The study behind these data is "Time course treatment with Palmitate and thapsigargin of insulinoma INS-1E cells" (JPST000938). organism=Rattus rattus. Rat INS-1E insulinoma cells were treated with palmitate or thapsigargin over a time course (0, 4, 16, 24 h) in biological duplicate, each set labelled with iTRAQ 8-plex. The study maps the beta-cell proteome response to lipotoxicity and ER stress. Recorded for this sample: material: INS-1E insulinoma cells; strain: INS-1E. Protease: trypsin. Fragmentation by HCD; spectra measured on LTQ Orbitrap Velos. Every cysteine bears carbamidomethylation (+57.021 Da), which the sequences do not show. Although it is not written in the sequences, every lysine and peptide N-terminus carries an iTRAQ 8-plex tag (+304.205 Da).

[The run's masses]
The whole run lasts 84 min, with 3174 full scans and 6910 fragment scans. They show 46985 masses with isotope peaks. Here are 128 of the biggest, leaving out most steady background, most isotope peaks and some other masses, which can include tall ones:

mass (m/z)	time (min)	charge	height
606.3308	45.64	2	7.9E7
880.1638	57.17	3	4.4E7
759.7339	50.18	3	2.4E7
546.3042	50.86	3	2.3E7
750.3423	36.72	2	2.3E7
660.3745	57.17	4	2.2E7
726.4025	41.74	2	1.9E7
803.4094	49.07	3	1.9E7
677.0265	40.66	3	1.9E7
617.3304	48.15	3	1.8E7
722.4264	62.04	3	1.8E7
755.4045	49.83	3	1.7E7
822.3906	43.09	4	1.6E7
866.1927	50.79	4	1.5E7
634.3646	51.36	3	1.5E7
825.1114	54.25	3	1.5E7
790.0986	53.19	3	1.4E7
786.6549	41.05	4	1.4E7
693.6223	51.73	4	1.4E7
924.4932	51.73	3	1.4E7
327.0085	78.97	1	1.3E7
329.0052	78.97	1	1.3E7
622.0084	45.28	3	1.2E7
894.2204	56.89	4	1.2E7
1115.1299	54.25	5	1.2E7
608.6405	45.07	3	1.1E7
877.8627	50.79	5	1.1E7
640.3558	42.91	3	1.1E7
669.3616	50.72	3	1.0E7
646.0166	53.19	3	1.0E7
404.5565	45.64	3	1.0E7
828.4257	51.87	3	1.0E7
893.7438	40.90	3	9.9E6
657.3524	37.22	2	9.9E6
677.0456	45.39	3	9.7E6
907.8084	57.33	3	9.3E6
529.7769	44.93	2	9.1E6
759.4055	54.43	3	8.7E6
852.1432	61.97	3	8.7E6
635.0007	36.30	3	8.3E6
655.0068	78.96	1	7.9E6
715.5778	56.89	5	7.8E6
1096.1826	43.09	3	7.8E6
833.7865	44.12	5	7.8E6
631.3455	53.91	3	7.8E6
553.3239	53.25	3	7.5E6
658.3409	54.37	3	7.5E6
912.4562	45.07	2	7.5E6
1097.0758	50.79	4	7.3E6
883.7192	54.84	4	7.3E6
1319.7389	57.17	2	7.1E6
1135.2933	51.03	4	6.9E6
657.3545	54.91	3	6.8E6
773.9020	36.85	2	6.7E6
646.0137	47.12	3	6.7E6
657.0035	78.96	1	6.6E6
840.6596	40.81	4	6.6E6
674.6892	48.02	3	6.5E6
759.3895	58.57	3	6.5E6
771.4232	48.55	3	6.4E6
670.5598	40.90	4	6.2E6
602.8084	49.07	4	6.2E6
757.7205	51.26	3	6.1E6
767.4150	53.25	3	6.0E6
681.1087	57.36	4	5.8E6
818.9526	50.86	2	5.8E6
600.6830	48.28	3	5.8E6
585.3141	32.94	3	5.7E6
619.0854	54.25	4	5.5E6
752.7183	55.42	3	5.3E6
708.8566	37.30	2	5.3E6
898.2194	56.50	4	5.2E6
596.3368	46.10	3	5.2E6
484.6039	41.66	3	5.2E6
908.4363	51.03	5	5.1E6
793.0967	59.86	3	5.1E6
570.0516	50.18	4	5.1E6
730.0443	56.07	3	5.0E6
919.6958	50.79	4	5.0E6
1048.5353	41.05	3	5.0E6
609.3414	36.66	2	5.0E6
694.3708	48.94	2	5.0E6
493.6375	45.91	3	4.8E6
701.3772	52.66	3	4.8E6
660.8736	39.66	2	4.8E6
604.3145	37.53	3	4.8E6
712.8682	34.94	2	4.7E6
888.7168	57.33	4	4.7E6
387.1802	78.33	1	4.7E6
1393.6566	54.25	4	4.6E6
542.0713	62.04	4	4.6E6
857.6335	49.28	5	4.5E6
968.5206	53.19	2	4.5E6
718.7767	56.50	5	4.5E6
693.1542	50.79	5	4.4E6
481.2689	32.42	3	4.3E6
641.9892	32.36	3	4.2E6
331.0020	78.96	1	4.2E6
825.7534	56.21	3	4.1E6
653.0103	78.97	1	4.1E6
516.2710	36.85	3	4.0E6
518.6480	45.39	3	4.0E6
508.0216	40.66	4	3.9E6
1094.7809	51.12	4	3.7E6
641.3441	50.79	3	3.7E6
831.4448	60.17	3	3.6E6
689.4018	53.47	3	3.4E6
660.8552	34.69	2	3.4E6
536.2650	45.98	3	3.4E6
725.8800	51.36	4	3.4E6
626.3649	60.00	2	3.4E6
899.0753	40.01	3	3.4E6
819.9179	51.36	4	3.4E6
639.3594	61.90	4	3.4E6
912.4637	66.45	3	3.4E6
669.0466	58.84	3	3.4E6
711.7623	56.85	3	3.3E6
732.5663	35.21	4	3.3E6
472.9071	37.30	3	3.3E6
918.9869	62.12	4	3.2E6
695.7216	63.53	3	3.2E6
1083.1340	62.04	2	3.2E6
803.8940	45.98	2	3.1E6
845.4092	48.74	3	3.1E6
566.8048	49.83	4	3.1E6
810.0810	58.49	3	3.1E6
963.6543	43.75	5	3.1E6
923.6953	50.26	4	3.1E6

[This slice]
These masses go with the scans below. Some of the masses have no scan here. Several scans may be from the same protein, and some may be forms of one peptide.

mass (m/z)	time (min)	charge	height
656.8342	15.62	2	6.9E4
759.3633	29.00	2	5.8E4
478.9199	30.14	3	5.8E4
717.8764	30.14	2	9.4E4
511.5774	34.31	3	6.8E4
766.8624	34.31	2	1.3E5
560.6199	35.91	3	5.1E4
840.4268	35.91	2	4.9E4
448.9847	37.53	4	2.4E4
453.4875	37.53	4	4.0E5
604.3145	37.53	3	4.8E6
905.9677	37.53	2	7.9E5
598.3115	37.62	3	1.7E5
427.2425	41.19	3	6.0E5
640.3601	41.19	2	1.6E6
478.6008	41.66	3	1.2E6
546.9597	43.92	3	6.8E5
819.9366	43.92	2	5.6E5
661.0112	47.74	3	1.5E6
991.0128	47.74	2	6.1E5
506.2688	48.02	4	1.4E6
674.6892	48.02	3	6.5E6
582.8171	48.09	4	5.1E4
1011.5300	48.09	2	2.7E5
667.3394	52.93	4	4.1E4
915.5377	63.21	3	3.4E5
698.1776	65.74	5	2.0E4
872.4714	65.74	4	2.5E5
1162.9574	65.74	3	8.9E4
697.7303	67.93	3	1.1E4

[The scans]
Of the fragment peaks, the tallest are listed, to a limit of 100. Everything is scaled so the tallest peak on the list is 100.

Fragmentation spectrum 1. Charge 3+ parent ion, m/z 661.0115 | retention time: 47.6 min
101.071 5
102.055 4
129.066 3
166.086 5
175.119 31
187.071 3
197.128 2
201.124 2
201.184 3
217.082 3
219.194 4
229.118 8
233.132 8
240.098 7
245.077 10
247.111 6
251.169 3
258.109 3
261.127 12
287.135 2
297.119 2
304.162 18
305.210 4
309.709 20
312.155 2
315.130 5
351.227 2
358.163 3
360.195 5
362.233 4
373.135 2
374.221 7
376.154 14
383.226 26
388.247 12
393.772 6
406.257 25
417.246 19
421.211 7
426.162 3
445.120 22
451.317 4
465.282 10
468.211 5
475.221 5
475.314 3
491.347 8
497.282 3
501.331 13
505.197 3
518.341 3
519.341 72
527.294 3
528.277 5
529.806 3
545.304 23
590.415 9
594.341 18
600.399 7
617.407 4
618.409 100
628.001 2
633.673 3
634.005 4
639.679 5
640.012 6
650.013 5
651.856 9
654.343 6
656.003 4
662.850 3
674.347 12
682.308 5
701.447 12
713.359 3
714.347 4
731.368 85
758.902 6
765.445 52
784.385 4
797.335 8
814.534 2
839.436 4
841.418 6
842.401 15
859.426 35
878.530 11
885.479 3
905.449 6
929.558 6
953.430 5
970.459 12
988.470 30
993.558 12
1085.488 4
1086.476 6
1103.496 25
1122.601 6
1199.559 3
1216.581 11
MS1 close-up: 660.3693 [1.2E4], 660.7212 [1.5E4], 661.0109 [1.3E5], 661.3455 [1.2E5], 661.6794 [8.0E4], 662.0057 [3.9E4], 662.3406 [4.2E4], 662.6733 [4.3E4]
Suggested sequence: TLVM(ox)LDEQGEQLER
Confidence: high, 99%
From: Synaptosomal-associated protein 25 (Snap25, P60881, Rattus norvegicus)
Fragment assignments: y1 (175.119); y2 (304.162); y3 (417.246); y4 (545.304); y5 (674.347); y6 (731.368); y7 (859.426); y8 (988.470); y9 (1103.496); y10 (1216.581); y11++ (682.308); b1 (406.257); b2 (519.341); b3 (618.409); b4 (765.445); b5 (878.530); b6 (993.558); b7 (1122.601); y2-NH3 (287.135); y4-H2O (527.294); y4-NH3 (528.277); y6-H2O (713.359); y6-NH3 (714.347); y7-H2O (841.418); y7-NH3 (842.401); y7-H2O++ (421.211); y8-H2O (970.459); y9-H2O (1085.488); y9-NH3 (1086.476); y10-NH3 (1199.559); b2-H2O (501.331); b3-H2O (600.399); b4-CH4SO (701.447); b5-CH4SO (814.534); b6-CH4SO (929.558); a2 (491.347); a3 (590.415); precursor-CH4SO+++ (639.679); GE internal (187.071); LD-CO internal (201.124); DE-CO internal (217.082); LD internal (229.118); M(ox)L-CO internal (233.132); EQ-H2O internal (240.098); DE internal (245.077); VM(ox) internal (247.111); EQ internal (258.109); M(ox)L internal (261.127); EQG-H2O internal (297.119); EQG internal (315.130); LDE internal (358.163); LVM(ox) internal (360.195); DEQ internal (373.135); M(ox)LD internal (376.154); VM(ox)LD internal (475.221); M(ox)LDE internal (505.197); imm. Q (101.071); imm. E (102.055); cleaved tag (305.210); precursor-CH4SO+++ isotope (640.012)

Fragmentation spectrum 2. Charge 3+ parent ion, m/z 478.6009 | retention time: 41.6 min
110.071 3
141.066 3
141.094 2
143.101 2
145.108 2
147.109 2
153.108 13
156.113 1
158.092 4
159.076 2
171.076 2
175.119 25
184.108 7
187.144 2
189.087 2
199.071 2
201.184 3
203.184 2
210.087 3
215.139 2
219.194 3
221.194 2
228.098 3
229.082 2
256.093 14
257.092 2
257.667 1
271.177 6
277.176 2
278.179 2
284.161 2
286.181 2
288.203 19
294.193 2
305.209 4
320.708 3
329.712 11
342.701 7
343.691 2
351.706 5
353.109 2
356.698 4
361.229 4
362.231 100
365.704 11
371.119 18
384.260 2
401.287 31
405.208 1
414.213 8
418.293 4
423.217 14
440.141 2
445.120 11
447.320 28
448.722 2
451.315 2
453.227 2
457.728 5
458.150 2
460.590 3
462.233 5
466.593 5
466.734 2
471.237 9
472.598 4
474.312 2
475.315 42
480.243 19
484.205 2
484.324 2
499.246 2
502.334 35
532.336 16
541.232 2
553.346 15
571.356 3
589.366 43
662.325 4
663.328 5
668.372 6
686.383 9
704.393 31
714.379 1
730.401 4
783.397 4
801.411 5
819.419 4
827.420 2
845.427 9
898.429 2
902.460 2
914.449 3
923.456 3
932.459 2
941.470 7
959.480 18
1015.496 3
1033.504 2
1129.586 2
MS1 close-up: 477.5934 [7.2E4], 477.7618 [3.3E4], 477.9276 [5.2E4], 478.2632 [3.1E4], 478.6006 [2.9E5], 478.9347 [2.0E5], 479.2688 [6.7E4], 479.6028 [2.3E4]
Suggested sequence: GLGTD(-h2o)DSTLIR
Confidence: low, 45%
Alternatives: GLGT(-h2o)DDSTLIR [low, 40%]; GLGTDD(-h2o)STLIR [very low, 5%]
These differ only in where the modification sits.
From: Annexin A4 (Anxa4, P55260, Rattus norvegicus)
Fragment assignments for the leading candidate: y1 (175.119); y2 (288.203); y3 (401.287); y4 (502.334); y5 (589.366); y6 (704.393); y7 (801.411); y8 (902.460); y9 (959.480); y9++ (480.243); b1 (362.231); b2 (475.315); b3 (532.336); b5 (730.401); b6 (845.427); b7 (932.459); b8 (1033.504); y1-NH3 (158.092); y2-NH3 (271.177); y3-NH3 (384.260); y4-H2O (484.324); y5-H2O (571.356); y5-H2O++ (286.181); y6-H2O (686.383); y6-H2O++ (343.691); y7-H2O (783.397); y9-H2O (941.470); y9-H2O++ (471.237); b6-H2O (827.420); b7-H2O (914.449); b8-H2O (1015.496); a2 (447.320); precursor-H2O+++ (472.598); GT-H2O internal (141.066); GT internal (159.076); TD(-h2o)-CO internal (171.076); TL-CO internal (187.144); ST internal (189.087); TD(-h2o) internal (199.071); TL internal (215.139); GTD(-h2o) internal (256.093); GTD(-h2o)D internal (371.119); cleaved tag (305.209); GTD(-h2o) internal isotope (257.092)

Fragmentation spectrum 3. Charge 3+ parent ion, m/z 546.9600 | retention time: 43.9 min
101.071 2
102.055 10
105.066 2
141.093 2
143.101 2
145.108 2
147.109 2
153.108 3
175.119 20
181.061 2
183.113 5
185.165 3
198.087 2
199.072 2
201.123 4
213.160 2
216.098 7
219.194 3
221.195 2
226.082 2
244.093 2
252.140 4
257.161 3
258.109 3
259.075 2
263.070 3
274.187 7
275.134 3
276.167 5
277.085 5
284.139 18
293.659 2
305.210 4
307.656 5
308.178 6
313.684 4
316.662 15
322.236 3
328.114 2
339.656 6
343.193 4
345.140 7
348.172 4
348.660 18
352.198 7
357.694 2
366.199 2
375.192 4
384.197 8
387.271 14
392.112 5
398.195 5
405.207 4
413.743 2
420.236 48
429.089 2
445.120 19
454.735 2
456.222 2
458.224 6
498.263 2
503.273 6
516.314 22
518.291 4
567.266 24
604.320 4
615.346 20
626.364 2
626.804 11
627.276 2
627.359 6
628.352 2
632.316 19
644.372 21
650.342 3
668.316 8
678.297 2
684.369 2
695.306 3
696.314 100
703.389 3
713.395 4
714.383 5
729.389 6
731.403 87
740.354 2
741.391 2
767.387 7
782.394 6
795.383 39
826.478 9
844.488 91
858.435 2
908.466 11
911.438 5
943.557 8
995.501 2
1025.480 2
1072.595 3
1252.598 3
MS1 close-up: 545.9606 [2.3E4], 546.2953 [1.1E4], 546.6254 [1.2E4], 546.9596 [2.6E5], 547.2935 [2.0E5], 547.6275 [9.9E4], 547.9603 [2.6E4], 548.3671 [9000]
Suggested sequence: DM(ox)EVLSQEIVR
Confidence: high, 99%
From: GRIP1-associated protein 1 (Gripap1, Q9JHZ4, Rattus norvegicus)
Fragment assignments: y1 (175.119); y2 (274.187); y3 (387.271); y4 (516.314); y5 (644.372); y6 (731.403); y7 (844.488); y8 (943.557); y9 (1072.595); b1 (420.236); b3 (696.314); b4 (795.383); b5 (908.466); b6 (995.501); b8 (1252.598); y2-NH3 (257.161); y5-H2O (626.364); y5-H2O++ (313.684); y6-H2O (713.395); y6-NH3 (714.383); y6-NH3++ (357.694); y7-H2O (826.478); y7-H2O++ (413.743); b2-CH4SO (503.273); b3-CH4SO (632.316); b3-H2O (678.297); a3 (668.316); a4 (767.387); LS-H2O internal (183.113); VL-CO internal (185.165); SQ-H2O internal (198.087); LS internal (201.123); VL internal (213.160); SQ internal (216.098); QE internal (258.109); M(ox)E-H2O internal (259.075); M(ox)E internal (277.085); SQE internal (345.140); LSQE internal (458.224); imm. Q (101.071); imm. E (102.055); cleaved tag (305.210)

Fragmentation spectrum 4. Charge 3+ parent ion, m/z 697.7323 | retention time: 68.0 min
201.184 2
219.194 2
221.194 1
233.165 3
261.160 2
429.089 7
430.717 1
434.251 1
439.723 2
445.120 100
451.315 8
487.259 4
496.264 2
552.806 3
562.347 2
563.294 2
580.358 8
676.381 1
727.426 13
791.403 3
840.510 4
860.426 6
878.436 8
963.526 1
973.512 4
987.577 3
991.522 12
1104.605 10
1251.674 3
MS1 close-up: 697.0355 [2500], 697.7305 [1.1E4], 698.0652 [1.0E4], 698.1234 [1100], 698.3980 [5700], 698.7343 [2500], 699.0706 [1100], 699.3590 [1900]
Suggested sequence: EELDSILFLFEK
Confidence: high, 99%
From: Ral GTPase-activating protein subunit alpha-2 (Ralgapa2, P86411, Rattus norvegicus)
Fragment assignments: y1 (451.315); y2 (580.358); y3 (727.426); y4 (840.510); y5 (987.577); b1 (434.251); b2 (563.294); b3 (676.381); b4 (791.403); b5 (878.436); b6 (991.522); b7 (1104.605); b8 (1251.674); y2-H2O (562.347); b5-H2O (860.426); b6-H2O (973.512); a6 (963.526)

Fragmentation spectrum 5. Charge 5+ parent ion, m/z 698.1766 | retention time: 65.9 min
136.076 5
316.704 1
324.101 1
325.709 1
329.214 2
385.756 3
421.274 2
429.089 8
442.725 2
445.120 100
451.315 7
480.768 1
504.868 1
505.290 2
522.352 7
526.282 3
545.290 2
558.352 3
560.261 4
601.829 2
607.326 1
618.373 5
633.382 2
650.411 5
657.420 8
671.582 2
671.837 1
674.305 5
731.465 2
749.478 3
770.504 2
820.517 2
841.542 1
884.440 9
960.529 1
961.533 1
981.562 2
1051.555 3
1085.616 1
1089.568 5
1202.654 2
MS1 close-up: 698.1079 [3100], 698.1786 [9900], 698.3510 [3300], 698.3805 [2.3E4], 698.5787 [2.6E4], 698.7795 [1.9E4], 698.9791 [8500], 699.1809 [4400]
Suggested sequence: EAILNDEIYCPPETAVLLASYAVQAK
Confidence: fairly high, 90%
From: Radixin (Rdx, Q5PQK5, Rattus norvegicus)
Fragment assignments: y1 (451.315); y2 (522.352); y3 (650.411); y3++ (325.709); y4 (749.478); y5 (820.517); y16++ (981.562); b2 (505.290); b3 (618.373); b4 (731.465); b6 (960.529); b7 (1089.568); b8 (1202.654); y3-NH3 (633.382); imm. Y (136.076); b6 isotope (961.533)

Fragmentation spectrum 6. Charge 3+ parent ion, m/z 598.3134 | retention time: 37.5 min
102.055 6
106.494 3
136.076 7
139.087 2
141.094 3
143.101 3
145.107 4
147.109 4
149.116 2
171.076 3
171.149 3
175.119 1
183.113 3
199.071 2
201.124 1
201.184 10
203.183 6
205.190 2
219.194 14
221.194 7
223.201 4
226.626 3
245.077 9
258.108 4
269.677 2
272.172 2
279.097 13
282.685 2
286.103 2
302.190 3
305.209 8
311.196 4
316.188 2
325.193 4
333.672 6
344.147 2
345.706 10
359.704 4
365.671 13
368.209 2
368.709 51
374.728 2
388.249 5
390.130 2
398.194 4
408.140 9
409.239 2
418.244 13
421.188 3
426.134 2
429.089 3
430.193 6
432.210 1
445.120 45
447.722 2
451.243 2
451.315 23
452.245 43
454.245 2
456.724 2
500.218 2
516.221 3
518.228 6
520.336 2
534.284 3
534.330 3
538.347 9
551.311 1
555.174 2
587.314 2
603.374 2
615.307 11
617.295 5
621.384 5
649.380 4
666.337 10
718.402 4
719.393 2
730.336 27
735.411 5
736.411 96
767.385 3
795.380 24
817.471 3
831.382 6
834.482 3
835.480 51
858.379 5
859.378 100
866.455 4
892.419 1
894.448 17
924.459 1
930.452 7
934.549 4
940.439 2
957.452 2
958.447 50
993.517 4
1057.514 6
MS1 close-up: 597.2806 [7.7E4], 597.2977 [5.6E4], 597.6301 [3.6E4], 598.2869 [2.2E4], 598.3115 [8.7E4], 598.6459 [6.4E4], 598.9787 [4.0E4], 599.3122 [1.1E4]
Suggested sequence: M(ox)YDEVVDT(-h2o)SK
Confidence: fairly high, 85%
From: Acetoacetyl-CoA synthetase (Aacs, Q9JMI1, Rattus norvegicus)
Fragment assignments: y1 (451.315); y2 (538.347); y2++ (269.677); y3 (621.384); y3++ (311.196); y4 (736.411); y4++ (368.709); y5 (835.480); y5++ (418.244); y6 (934.549); b1 (452.245); b2 (615.307); b3 (730.336); b4 (859.378); b5 (958.447); b6 (1057.514); y2-H2O (520.336); y3-H2O (603.374); y3-H2O++ (302.190); y4-H2O (718.402); y4-H2O++ (359.704); y5-H2O (817.471); y5-H2O++ (409.239); b2-CH4SO (551.311); b3-CH4SO (666.337); b4-CH4SO (795.380); b5-CH4SO (894.448); b5-H2O (940.439); b6-CH4SO (993.517); a2 (587.314); a4 (831.382); a5 (930.452); T(-h2o)S internal (171.076); DT(-h2o) internal (199.071); DE internal (245.077); YD internal (279.097); DT(-h2o)S internal (286.103); DEV internal (344.147); YDE-H2O internal (390.130); YDE internal (408.140); imm. E (102.055); imm. Y (136.076); cleaved tag (305.209); y4-H2O isotope (719.393)

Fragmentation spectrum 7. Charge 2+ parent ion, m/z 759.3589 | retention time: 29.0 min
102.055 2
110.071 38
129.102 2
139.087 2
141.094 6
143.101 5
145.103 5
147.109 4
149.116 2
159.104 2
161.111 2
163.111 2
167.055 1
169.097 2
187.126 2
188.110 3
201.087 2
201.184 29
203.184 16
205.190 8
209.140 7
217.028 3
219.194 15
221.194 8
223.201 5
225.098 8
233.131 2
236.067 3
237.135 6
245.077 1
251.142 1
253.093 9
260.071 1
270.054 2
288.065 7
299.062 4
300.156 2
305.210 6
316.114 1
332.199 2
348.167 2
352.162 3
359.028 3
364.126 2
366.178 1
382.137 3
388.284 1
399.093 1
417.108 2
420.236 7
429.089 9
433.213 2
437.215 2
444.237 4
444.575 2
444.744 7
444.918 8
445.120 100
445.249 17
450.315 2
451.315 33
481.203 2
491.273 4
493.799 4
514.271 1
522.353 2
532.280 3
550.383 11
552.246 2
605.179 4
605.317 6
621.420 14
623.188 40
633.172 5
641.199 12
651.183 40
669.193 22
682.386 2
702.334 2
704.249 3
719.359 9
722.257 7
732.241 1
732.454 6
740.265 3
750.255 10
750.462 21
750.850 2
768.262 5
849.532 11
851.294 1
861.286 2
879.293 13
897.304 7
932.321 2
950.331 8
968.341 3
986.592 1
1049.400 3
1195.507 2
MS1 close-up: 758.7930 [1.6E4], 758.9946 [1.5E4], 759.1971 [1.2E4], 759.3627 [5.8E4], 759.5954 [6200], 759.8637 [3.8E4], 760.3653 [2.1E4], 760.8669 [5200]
Suggested sequence: no confident match

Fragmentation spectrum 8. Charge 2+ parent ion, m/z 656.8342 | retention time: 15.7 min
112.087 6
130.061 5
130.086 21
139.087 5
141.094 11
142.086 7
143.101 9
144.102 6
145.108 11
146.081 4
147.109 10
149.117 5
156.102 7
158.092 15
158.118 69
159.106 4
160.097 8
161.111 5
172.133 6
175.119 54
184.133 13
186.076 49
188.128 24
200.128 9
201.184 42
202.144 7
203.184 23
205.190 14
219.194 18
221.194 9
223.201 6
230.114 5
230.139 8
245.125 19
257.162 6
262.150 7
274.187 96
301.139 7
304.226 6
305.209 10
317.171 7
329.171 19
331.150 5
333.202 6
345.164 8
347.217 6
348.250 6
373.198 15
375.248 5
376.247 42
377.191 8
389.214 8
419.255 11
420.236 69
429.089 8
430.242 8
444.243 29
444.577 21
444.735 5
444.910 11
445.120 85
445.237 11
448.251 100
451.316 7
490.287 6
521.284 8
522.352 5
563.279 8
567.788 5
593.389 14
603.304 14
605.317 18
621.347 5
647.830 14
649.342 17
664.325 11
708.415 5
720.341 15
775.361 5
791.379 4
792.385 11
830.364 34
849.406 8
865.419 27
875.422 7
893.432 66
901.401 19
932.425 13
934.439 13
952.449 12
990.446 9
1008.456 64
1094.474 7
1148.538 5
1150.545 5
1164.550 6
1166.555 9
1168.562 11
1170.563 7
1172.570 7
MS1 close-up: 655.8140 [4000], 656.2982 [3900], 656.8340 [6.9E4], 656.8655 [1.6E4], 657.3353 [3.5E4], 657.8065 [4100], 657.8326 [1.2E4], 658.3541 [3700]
Suggested sequence: DTQTDSVSR
Confidence: high, 99%
From: Protein phosphatase 1 regulatory subunit 12A (Ppp1r12a, Q10728, Rattus norvegicus)
Fragment assignments: y1 (175.119); y2 (262.150); y4 (448.251); y5 (563.279); y6 (664.325); y7 (792.385); y8 (893.432); b1 (420.236); b2 (521.284); b3 (649.342); b5 (865.419); b6 (952.449); y1-NH3 (158.092); y2-NH3 (245.125); y4-H2O (430.242); y7-NH3 (775.361); y8-H2O (875.422); b6-H2O (934.439); a3 (621.347); precursor-H2O++ (647.830); imm. R-NH3 (112.087); cleaved tag (305.209)

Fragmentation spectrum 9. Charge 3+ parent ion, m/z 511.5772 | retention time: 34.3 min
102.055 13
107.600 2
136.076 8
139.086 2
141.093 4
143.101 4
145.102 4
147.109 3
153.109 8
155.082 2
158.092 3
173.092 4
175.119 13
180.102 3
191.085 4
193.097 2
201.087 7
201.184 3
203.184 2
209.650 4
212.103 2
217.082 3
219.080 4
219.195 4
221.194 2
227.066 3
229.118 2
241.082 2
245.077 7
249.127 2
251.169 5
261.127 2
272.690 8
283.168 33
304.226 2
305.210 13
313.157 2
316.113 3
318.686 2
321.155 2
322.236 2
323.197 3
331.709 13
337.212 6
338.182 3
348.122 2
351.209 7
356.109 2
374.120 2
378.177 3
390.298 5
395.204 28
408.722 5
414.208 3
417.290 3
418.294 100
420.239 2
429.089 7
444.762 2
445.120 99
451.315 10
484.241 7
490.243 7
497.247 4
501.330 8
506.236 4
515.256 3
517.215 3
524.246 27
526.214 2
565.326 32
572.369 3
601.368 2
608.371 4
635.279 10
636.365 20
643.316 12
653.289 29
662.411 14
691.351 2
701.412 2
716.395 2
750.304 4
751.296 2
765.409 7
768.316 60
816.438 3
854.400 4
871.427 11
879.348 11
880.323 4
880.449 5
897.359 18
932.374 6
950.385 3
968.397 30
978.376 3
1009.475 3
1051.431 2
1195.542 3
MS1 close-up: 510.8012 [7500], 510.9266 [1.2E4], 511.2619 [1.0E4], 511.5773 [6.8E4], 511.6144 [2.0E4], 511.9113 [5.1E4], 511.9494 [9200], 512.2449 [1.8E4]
Suggested sequence: LM(ox)AEDEEGYR
Confidence: high, 99%
From: SWI/SNF-related matrix-associated actin-dependent regulator of chromatin a2 (Smarca2, Q6DUH4, Rattus norvegicus)
Fragment assignments: y1 (175.119); y2 (338.182); y3 (395.204); y4 (524.246); y5 (653.289); y6 (768.316); y7 (897.359); y8 (968.397); b1 (418.294); b2 (565.326); b3 (636.365); b4 (765.409); b6 (1009.475); b8 (1195.542); y1-NH3 (158.092); y2-NH3 (321.155); y3-NH3 (378.177); y4-H2O (506.236); y5-H2O (635.279); y6-H2O (750.304); y6-NH3 (751.296); y7-H2O (879.348); y7-NH3 (880.323); y8-H2O (950.385); y9-CH4SO (1051.431); b2-CH4SO (501.330); b3-CH4SO (572.369); b4-CH4SO (701.412); b5-CH4SO (816.438); a1 (390.298); a3 (608.371); precursor-CH4SO+++ (490.243); AE-CO internal (173.092); M(ox)A-CO internal (191.085); AE internal (201.087); ED-CO internal (217.082); M(ox)A internal (219.080); ED-H2O internal (227.066); ED internal (245.077); AED internal (316.113); M(ox)AE internal (348.122); EDE-H2O internal (356.109); EDE internal (374.120); imm. E (102.055); imm. Y (136.076); cleaved tag (305.210)

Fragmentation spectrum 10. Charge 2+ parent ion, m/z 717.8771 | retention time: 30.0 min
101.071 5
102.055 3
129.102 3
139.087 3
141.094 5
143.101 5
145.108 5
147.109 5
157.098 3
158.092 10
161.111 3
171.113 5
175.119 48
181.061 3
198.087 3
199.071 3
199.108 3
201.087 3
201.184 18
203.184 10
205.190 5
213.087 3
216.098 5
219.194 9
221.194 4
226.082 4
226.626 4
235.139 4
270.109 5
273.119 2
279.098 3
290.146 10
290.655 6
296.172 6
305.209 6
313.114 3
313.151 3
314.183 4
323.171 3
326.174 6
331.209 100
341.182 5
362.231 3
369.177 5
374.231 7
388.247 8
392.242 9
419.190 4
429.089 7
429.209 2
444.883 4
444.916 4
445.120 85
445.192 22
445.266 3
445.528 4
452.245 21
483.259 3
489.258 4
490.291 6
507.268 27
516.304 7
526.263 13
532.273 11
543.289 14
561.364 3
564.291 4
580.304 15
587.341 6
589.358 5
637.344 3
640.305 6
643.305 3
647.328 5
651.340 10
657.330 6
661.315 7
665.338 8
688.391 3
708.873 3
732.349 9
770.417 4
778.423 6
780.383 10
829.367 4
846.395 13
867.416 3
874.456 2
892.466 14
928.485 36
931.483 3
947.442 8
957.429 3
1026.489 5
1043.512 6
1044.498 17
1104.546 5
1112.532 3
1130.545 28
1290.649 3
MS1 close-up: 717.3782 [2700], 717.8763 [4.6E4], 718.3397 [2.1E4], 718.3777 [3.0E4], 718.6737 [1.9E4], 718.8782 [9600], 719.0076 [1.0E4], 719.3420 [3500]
Suggested sequence: SDGTLNPN(deam)GVR
Confidence: high, 99%
From: Acetoacetyl-CoA synthetase (Aacs, Q9JMI1, Rattus norvegicus)
Fragment assignments: y1 (175.119); y3 (331.209); y5 (543.289); y6 (657.330); y7 (770.417); y9 (928.485); y10 (1043.512); b1 (392.242); b2 (507.268); b3 (564.291); b4 (665.338); b5 (778.423); b6 (892.466); b8 (1104.546); y1-NH3 (158.092); y3-NH3 (314.183); y4-NH3 (429.209); y5-NH3 (526.263); y6-NH3 (640.305); y10-NH3 (1026.489); b2-H2O (489.258); b4-H2O (647.328); b6-H2O (874.456); a4 (637.344); precursor-H2O++ (708.873); PN(deam)G internal (270.109); PN(deam)GV internal (369.177); cleaved tag (305.209)

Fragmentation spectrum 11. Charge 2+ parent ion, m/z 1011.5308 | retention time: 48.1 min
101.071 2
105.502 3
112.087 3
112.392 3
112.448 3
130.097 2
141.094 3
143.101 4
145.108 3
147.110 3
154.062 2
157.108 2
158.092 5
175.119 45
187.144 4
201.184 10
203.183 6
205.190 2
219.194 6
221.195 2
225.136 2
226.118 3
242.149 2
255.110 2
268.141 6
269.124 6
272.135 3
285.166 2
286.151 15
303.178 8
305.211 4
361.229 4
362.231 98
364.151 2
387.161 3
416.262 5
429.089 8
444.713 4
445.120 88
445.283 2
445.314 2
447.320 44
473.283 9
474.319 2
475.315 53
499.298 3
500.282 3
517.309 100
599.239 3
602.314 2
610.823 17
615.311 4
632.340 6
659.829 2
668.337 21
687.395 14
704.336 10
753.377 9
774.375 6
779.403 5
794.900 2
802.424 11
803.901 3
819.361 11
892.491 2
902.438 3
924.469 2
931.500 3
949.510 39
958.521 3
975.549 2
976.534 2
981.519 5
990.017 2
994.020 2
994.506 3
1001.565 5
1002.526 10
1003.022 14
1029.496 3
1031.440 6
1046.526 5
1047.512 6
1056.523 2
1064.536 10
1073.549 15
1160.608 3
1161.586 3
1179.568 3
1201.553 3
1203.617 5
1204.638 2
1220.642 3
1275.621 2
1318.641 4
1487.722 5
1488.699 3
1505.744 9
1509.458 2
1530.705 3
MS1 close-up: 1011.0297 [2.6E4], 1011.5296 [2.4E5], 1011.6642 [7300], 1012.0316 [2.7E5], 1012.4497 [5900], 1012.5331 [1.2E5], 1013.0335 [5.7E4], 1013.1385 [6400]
Suggested sequence: GIPDDRDGLFDTIQR
Confidence: high, 99%
From: ubiquitinyl hydrolase 1 (Usp9x, A0A0G2K2C7, Rattus norvegicus)
Fragment assignments: y1 (175.119); y2 (303.178); y3 (416.262); y4 (517.309); y5 (632.340); y6 (779.403); y7 (892.491); y8 (949.510); y9 (1064.536); y10 (1220.642); y10++ (610.823); y11++ (668.337); y13++ (774.375); b1 (362.231); b2 (475.315); b4 (687.395); b5 (802.424); b6 (958.521); b7 (1073.549); b11 (1505.744); b11++ (753.377); b12++ (803.901); b14++ (924.469); y1-H2O (157.108); y1-NH3 (158.092); y2-H2O (285.166); y2-NH3 (286.151); y4-H2O (499.298); y4-NH3 (500.282); y5-NH3 (615.311); y8-H2O (931.500); y9-H2O (1046.526); y9-NH3 (1047.512); y10-NH3 (1203.617); y10-NH3++ (602.314); y11-NH3 (1318.641); y11-NH3++ (659.829); y13-NH3 (1530.705); b7-NH3 (1056.523); b11-H2O (1487.722); b12-H2O++ (794.900); a2 (447.320); precursor-H2O++ (1002.526); precursor-NH3++ (1003.022); IQ internal (242.149); DR internal (272.135); FDT internal (364.151); DDR internal (387.161); PDDRD internal (599.239); imm. Q (101.071); imm. R-NH3 (112.087); cleaved tag (305.211); y10-NH3 isotope (1204.638)

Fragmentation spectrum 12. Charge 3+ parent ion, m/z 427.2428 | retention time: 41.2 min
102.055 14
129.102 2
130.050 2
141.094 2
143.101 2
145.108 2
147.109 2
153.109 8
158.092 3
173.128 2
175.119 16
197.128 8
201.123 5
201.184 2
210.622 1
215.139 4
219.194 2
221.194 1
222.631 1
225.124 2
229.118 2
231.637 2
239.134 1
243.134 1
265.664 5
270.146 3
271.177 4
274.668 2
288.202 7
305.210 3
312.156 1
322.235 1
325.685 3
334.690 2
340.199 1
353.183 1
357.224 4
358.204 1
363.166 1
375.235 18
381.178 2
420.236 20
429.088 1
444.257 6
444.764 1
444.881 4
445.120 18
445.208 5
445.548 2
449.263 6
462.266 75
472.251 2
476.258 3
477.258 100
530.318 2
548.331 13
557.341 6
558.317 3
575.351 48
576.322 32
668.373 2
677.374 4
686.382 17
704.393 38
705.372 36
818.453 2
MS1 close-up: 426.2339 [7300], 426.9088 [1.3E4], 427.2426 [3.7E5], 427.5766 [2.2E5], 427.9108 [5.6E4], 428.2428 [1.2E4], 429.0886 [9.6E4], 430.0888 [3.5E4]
Suggested sequence: N(deam)GVELSSLR
Confidence: high, 99%
From: GRIP1-associated protein 1 (Gripap1, Q9JHZ4, Rattus norvegicus)
Fragment assignments: y1 (175.119); y2 (288.202); y3 (375.235); y4 (462.266); y4++ (231.637); y5 (575.351); y6 (704.393); b1 (420.236); b2 (477.258); b4 (705.372); b5 (818.453); y1-NH3 (158.092); y2-NH3 (271.177); y3-H2O (357.224); y3-NH3 (358.204); y4-H2O (444.257); y4-H2O++ (222.631); y5-H2O (557.341); y6-H2O (686.382); b3-H2O (558.317); a2 (449.263); a3 (548.331); a4 (677.374); LS-CO internal (173.128); LS internal (201.123); EL-CO internal (215.139); EL-H2O internal (225.124); VE internal (229.118); EL internal (243.134); imm. E (102.055); cleaved tag (305.210)

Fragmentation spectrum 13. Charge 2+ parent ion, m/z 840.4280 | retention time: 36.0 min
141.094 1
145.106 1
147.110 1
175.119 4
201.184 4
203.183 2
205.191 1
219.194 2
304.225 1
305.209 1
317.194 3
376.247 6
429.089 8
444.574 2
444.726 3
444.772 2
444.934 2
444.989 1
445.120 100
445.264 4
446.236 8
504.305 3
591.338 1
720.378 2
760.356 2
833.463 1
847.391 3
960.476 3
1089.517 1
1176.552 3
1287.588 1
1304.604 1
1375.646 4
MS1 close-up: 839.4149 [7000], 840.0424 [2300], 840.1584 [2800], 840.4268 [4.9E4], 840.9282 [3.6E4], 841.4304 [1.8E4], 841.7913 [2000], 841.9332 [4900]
Suggested sequence: AQSELSGAADEAAR
Confidence: high, 99%
From: ATP synthase F(1) complex subunit delta, mitochondrial (Atp5f1d, P35434, Rattus norvegicus)
Fragment assignments: y1 (175.119); y3 (317.194); y4 (446.236); y8 (760.356); y9 (847.391); y10 (960.476); y11 (1089.517); y12 (1176.552); y13 (1304.604); b1 (376.247); b2 (504.305); b3 (591.338); b4 (720.378); b5 (833.463); y13-NH3 (1287.588); cleaved tag (305.209)

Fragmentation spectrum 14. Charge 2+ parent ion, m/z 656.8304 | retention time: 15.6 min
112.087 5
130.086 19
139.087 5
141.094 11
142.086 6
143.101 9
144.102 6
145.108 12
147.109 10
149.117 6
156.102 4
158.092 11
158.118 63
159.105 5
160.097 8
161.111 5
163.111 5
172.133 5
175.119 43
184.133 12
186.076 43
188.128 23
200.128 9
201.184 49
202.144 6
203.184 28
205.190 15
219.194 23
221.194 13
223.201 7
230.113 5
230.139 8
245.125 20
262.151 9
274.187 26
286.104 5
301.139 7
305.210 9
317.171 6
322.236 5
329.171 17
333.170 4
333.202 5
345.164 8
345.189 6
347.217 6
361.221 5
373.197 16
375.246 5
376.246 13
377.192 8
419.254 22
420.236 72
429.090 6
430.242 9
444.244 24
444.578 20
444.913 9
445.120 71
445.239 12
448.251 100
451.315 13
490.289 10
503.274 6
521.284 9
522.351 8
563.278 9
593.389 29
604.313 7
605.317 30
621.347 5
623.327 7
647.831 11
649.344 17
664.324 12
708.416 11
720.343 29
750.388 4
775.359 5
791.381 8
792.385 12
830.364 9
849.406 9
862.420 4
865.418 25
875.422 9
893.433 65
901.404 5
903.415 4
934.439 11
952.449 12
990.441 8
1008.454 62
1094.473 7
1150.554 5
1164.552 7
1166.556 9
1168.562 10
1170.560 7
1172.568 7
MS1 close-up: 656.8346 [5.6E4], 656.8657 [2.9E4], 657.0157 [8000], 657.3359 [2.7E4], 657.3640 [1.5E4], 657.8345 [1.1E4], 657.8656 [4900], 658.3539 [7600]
The same precursor as scan 8 and at about the same time. Shared peaks include scan 8's b6, y1, y2, y4, y5, y6, y7 and y8.
Suggested sequence: DTQTDSVSR
Confidence: fairly high, 90%
From: Protein phosphatase 1 regulatory subunit 12A (Ppp1r12a, Q10728, Rattus norvegicus)
Fragment assignments: y1 (175.119); y2 (262.151); y3 (361.221); y4 (448.251); y5 (563.278); y6 (664.324); y7 (792.385); y8 (893.433); b1 (420.236); b2 (521.284); b3 (649.344); b4 (750.388); b5 (865.418); b6 (952.449); y1-NH3 (158.092); y2-NH3 (245.125); y4-H2O (430.242); y7-NH3 (775.359); y8-H2O (875.422); b2-H2O (503.274); b6-H2O (934.439); a3 (621.347); precursor-H2O++ (647.831); imm. R-NH3 (112.087); cleaved tag (305.210)

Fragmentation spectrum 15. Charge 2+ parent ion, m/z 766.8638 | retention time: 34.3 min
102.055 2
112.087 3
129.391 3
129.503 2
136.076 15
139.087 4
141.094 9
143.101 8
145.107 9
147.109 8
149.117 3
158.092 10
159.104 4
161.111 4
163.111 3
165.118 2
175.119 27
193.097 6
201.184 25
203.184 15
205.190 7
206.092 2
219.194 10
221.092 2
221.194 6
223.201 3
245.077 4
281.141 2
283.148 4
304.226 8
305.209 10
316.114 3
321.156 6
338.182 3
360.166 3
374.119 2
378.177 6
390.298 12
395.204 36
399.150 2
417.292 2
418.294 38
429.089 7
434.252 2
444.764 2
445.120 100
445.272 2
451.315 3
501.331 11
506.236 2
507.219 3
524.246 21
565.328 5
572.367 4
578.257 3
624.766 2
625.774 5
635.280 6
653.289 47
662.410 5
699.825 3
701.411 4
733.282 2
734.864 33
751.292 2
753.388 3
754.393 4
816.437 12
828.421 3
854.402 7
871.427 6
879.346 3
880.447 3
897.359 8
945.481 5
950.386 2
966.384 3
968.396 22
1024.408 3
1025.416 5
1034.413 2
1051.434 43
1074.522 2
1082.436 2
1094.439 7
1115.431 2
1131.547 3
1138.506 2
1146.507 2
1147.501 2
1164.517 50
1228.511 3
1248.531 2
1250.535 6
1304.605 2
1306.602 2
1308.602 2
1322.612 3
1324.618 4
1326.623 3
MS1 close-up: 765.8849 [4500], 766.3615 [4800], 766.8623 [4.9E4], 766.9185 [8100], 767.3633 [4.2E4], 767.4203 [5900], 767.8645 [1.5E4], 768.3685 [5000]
Same neutral mass as scan 9, in a different charge state and at about the same time. Recurring here: that scan's b2, y1, y2, y3, y4, y5, y7 and y8.
Suggested sequence: LM(ox)AEDEEGYR
Confidence: high, 99%
From: SWI/SNF-related matrix-associated actin-dependent regulator of chromatin a2 (Smarca2, Q6DUH4, Rattus norvegicus)
Fragment assignments: y1 (175.119); y2 (338.182); y3 (395.204); y4 (524.246); y5 (653.289); y7 (897.359); y8 (968.396); y9 (1115.431); b1 (418.294); b2 (565.328); y1-NH3 (158.092); y2-NH3 (321.156); y3-NH3 (378.177); y4-H2O (506.236); y4-NH3 (507.219); y5-H2O (635.280); y6-NH3 (751.292); y7-H2O (879.346); y8-H2O (950.386); y9-CH4SO (1051.434); b2-CH4SO (501.331); b3-CH4SO (572.367); b4-CH4SO (701.411); b5-CH4SO (816.437); b6-CH4SO (945.481); b7-CH4SO (1074.522); b8-CH4SO (1131.547); a1 (390.298); precursor-CH4SO++ (734.864); AED internal (316.114); EDE internal (374.119); imm. E (102.055); imm. R-NH3 (112.087); imm. Y (136.076); cleaved tag (305.209)

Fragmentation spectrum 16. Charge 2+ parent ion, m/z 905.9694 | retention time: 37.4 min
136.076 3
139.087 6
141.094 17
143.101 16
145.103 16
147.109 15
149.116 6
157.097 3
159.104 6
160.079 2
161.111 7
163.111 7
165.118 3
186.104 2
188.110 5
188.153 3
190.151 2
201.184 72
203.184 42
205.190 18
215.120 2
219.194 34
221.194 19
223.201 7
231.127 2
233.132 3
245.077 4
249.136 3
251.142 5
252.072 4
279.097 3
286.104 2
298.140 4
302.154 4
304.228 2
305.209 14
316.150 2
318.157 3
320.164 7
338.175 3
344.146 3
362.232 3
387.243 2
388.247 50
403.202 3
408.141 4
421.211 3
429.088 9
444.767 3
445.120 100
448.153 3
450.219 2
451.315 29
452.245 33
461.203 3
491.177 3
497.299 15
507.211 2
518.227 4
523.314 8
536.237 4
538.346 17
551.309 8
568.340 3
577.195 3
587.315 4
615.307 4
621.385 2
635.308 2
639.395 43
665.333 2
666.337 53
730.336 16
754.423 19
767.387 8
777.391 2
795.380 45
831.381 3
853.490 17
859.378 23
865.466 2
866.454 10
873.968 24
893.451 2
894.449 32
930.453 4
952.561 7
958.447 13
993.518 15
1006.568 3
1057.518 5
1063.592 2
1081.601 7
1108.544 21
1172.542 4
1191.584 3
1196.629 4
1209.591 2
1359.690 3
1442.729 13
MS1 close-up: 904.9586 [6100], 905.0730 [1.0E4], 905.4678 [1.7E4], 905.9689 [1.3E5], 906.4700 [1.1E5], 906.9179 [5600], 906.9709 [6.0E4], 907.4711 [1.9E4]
Relative to scan 6, the neutral mass is about 18.01 Da heavier. Recurring here: that scan's b1, b2, b3, b4, b5, b6, y1 and y2. Moved by the same mass: that scan's y3 to 639.395, y4 to 754.423, y5 to 853.490, y6 to 952.561.
Suggested sequence: M(ox)YDEVVDTSK
Confidence: high, 99%
From: Acetoacetyl-CoA synthetase (Aacs, Q9JMI1, Rattus norvegicus)
Fragment assignments: y1 (451.315); y2 (538.346); y3 (639.395); y4 (754.423); y5 (853.490); y6 (952.561); y7 (1081.601); y8 (1196.629); y9 (1359.690); b1 (452.245); b2 (615.307); b3 (730.336); b4 (859.378); b5 (958.447); b6 (1057.518); b7 (1172.542); y3-H2O (621.385); y7-H2O (1063.592); b2-CH4SO (551.309); b3-CH4SO (666.337); b4-CH4SO (795.380); b5-CH4SO (894.449); b6-CH4SO (993.518); b7-CH4SO (1108.544); b8-CH4SO (1209.591); a2 (587.315); a4 (831.381); a5 (930.453); precursor-CH4SO++ (873.968); VDT-H2O internal (298.140); VDT internal (316.150); DEV internal (344.146); YDE internal (408.141); YDEV internal (507.211); imm. Y (136.076); cleaved tag (305.209)

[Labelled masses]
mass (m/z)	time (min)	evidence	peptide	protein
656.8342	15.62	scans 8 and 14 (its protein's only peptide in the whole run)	DTQTDSVSR	Ppp1r12a (rests on one peptide)
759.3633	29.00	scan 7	not assigned	-
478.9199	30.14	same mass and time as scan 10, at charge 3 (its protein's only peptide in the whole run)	SDGTLNPN(deam)GVR	Aacs (rests on one peptide)
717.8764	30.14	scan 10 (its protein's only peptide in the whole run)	SDGTLNPN(deam)GVR	Aacs (rests on one peptide)
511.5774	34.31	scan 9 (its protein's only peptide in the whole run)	LM(ox)AEDEEGYR	Smarca2 (rests on one peptide)
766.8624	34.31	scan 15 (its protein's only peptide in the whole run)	LM(ox)AEDEEGYR	Smarca2 (rests on one peptide)
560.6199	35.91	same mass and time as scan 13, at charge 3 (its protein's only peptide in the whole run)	AQSELSGAADEAAR	Atp5f1d (rests on one peptide)
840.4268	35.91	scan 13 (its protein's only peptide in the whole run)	AQSELSGAADEAAR	Atp5f1d (rests on one peptide)
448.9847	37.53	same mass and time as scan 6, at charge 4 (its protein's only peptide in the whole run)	M(ox)YDEVVDT(-h2o)SK	Aacs (rests on one peptide)
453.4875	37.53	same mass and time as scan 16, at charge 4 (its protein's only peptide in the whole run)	M(ox)YDEVVDTSK	Aacs (rests on one peptide)
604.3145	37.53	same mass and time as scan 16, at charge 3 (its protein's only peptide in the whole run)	M(ox)YDEVVDTSK	Aacs (rests on one peptide)
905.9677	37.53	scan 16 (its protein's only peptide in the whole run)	M(ox)YDEVVDTSK	Aacs (rests on one peptide)
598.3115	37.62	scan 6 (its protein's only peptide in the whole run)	M(ox)YDEVVDT(-h2o)SK	Aacs (rests on one peptide)
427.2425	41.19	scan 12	N(deam)GVELSSLR	Gripap1
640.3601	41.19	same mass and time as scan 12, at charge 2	N(deam)GVELSSLR	Gripap1
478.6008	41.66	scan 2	GLGTD(-h2o)DSTLIR (site uncertain)	Anxa4
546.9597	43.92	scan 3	DM(ox)EVLSQEIVR	Gripap1
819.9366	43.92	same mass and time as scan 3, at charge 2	DM(ox)EVLSQEIVR	Gripap1
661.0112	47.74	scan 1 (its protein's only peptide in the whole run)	TLVM(ox)LDEQGEQLER	Snap25 (rests on one peptide)
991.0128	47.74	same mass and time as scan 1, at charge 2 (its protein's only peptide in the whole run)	TLVM(ox)LDEQGEQLER	Snap25 (rests on one peptide)
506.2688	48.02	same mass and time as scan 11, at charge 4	GIPDDRDGLFDTIQR	Usp9x
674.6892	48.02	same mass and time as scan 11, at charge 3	GIPDDRDGLFDTIQR	Usp9x
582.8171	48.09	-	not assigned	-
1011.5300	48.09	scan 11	GIPDDRDGLFDTIQR	Usp9x
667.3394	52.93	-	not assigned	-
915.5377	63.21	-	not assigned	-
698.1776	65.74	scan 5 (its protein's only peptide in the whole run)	EAILNDEIYCPPETAVLLASYAVQAK	Rdx (rests on one peptide)
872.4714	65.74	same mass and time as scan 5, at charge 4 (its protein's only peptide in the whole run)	EAILNDEIYCPPETAVLLASYAVQAK	Rdx (rests on one peptide)
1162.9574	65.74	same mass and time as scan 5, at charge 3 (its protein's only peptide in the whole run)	EAILNDEIYCPPETAVLLASYAVQAK	Rdx (rests on one peptide)
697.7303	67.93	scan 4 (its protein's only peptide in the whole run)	EELDSILFLFEK	Ralgapa2 (rests on one peptide)

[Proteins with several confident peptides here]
- Scans 3 and 12: 2 peptides of GRIP1-associated protein 1 (Gripap1, Q9JHZ4, Rattus norvegicus). These scans cover residues 34-42 and 808-818 of its 837 residues.
- Scans 6, 10 and 16: 2 peptides of Acetoacetyl-CoA synthetase (Aacs, Q9JMI1, Rattus norvegicus). These scans cover residues 76-85 and 540-550 of its 672 residues.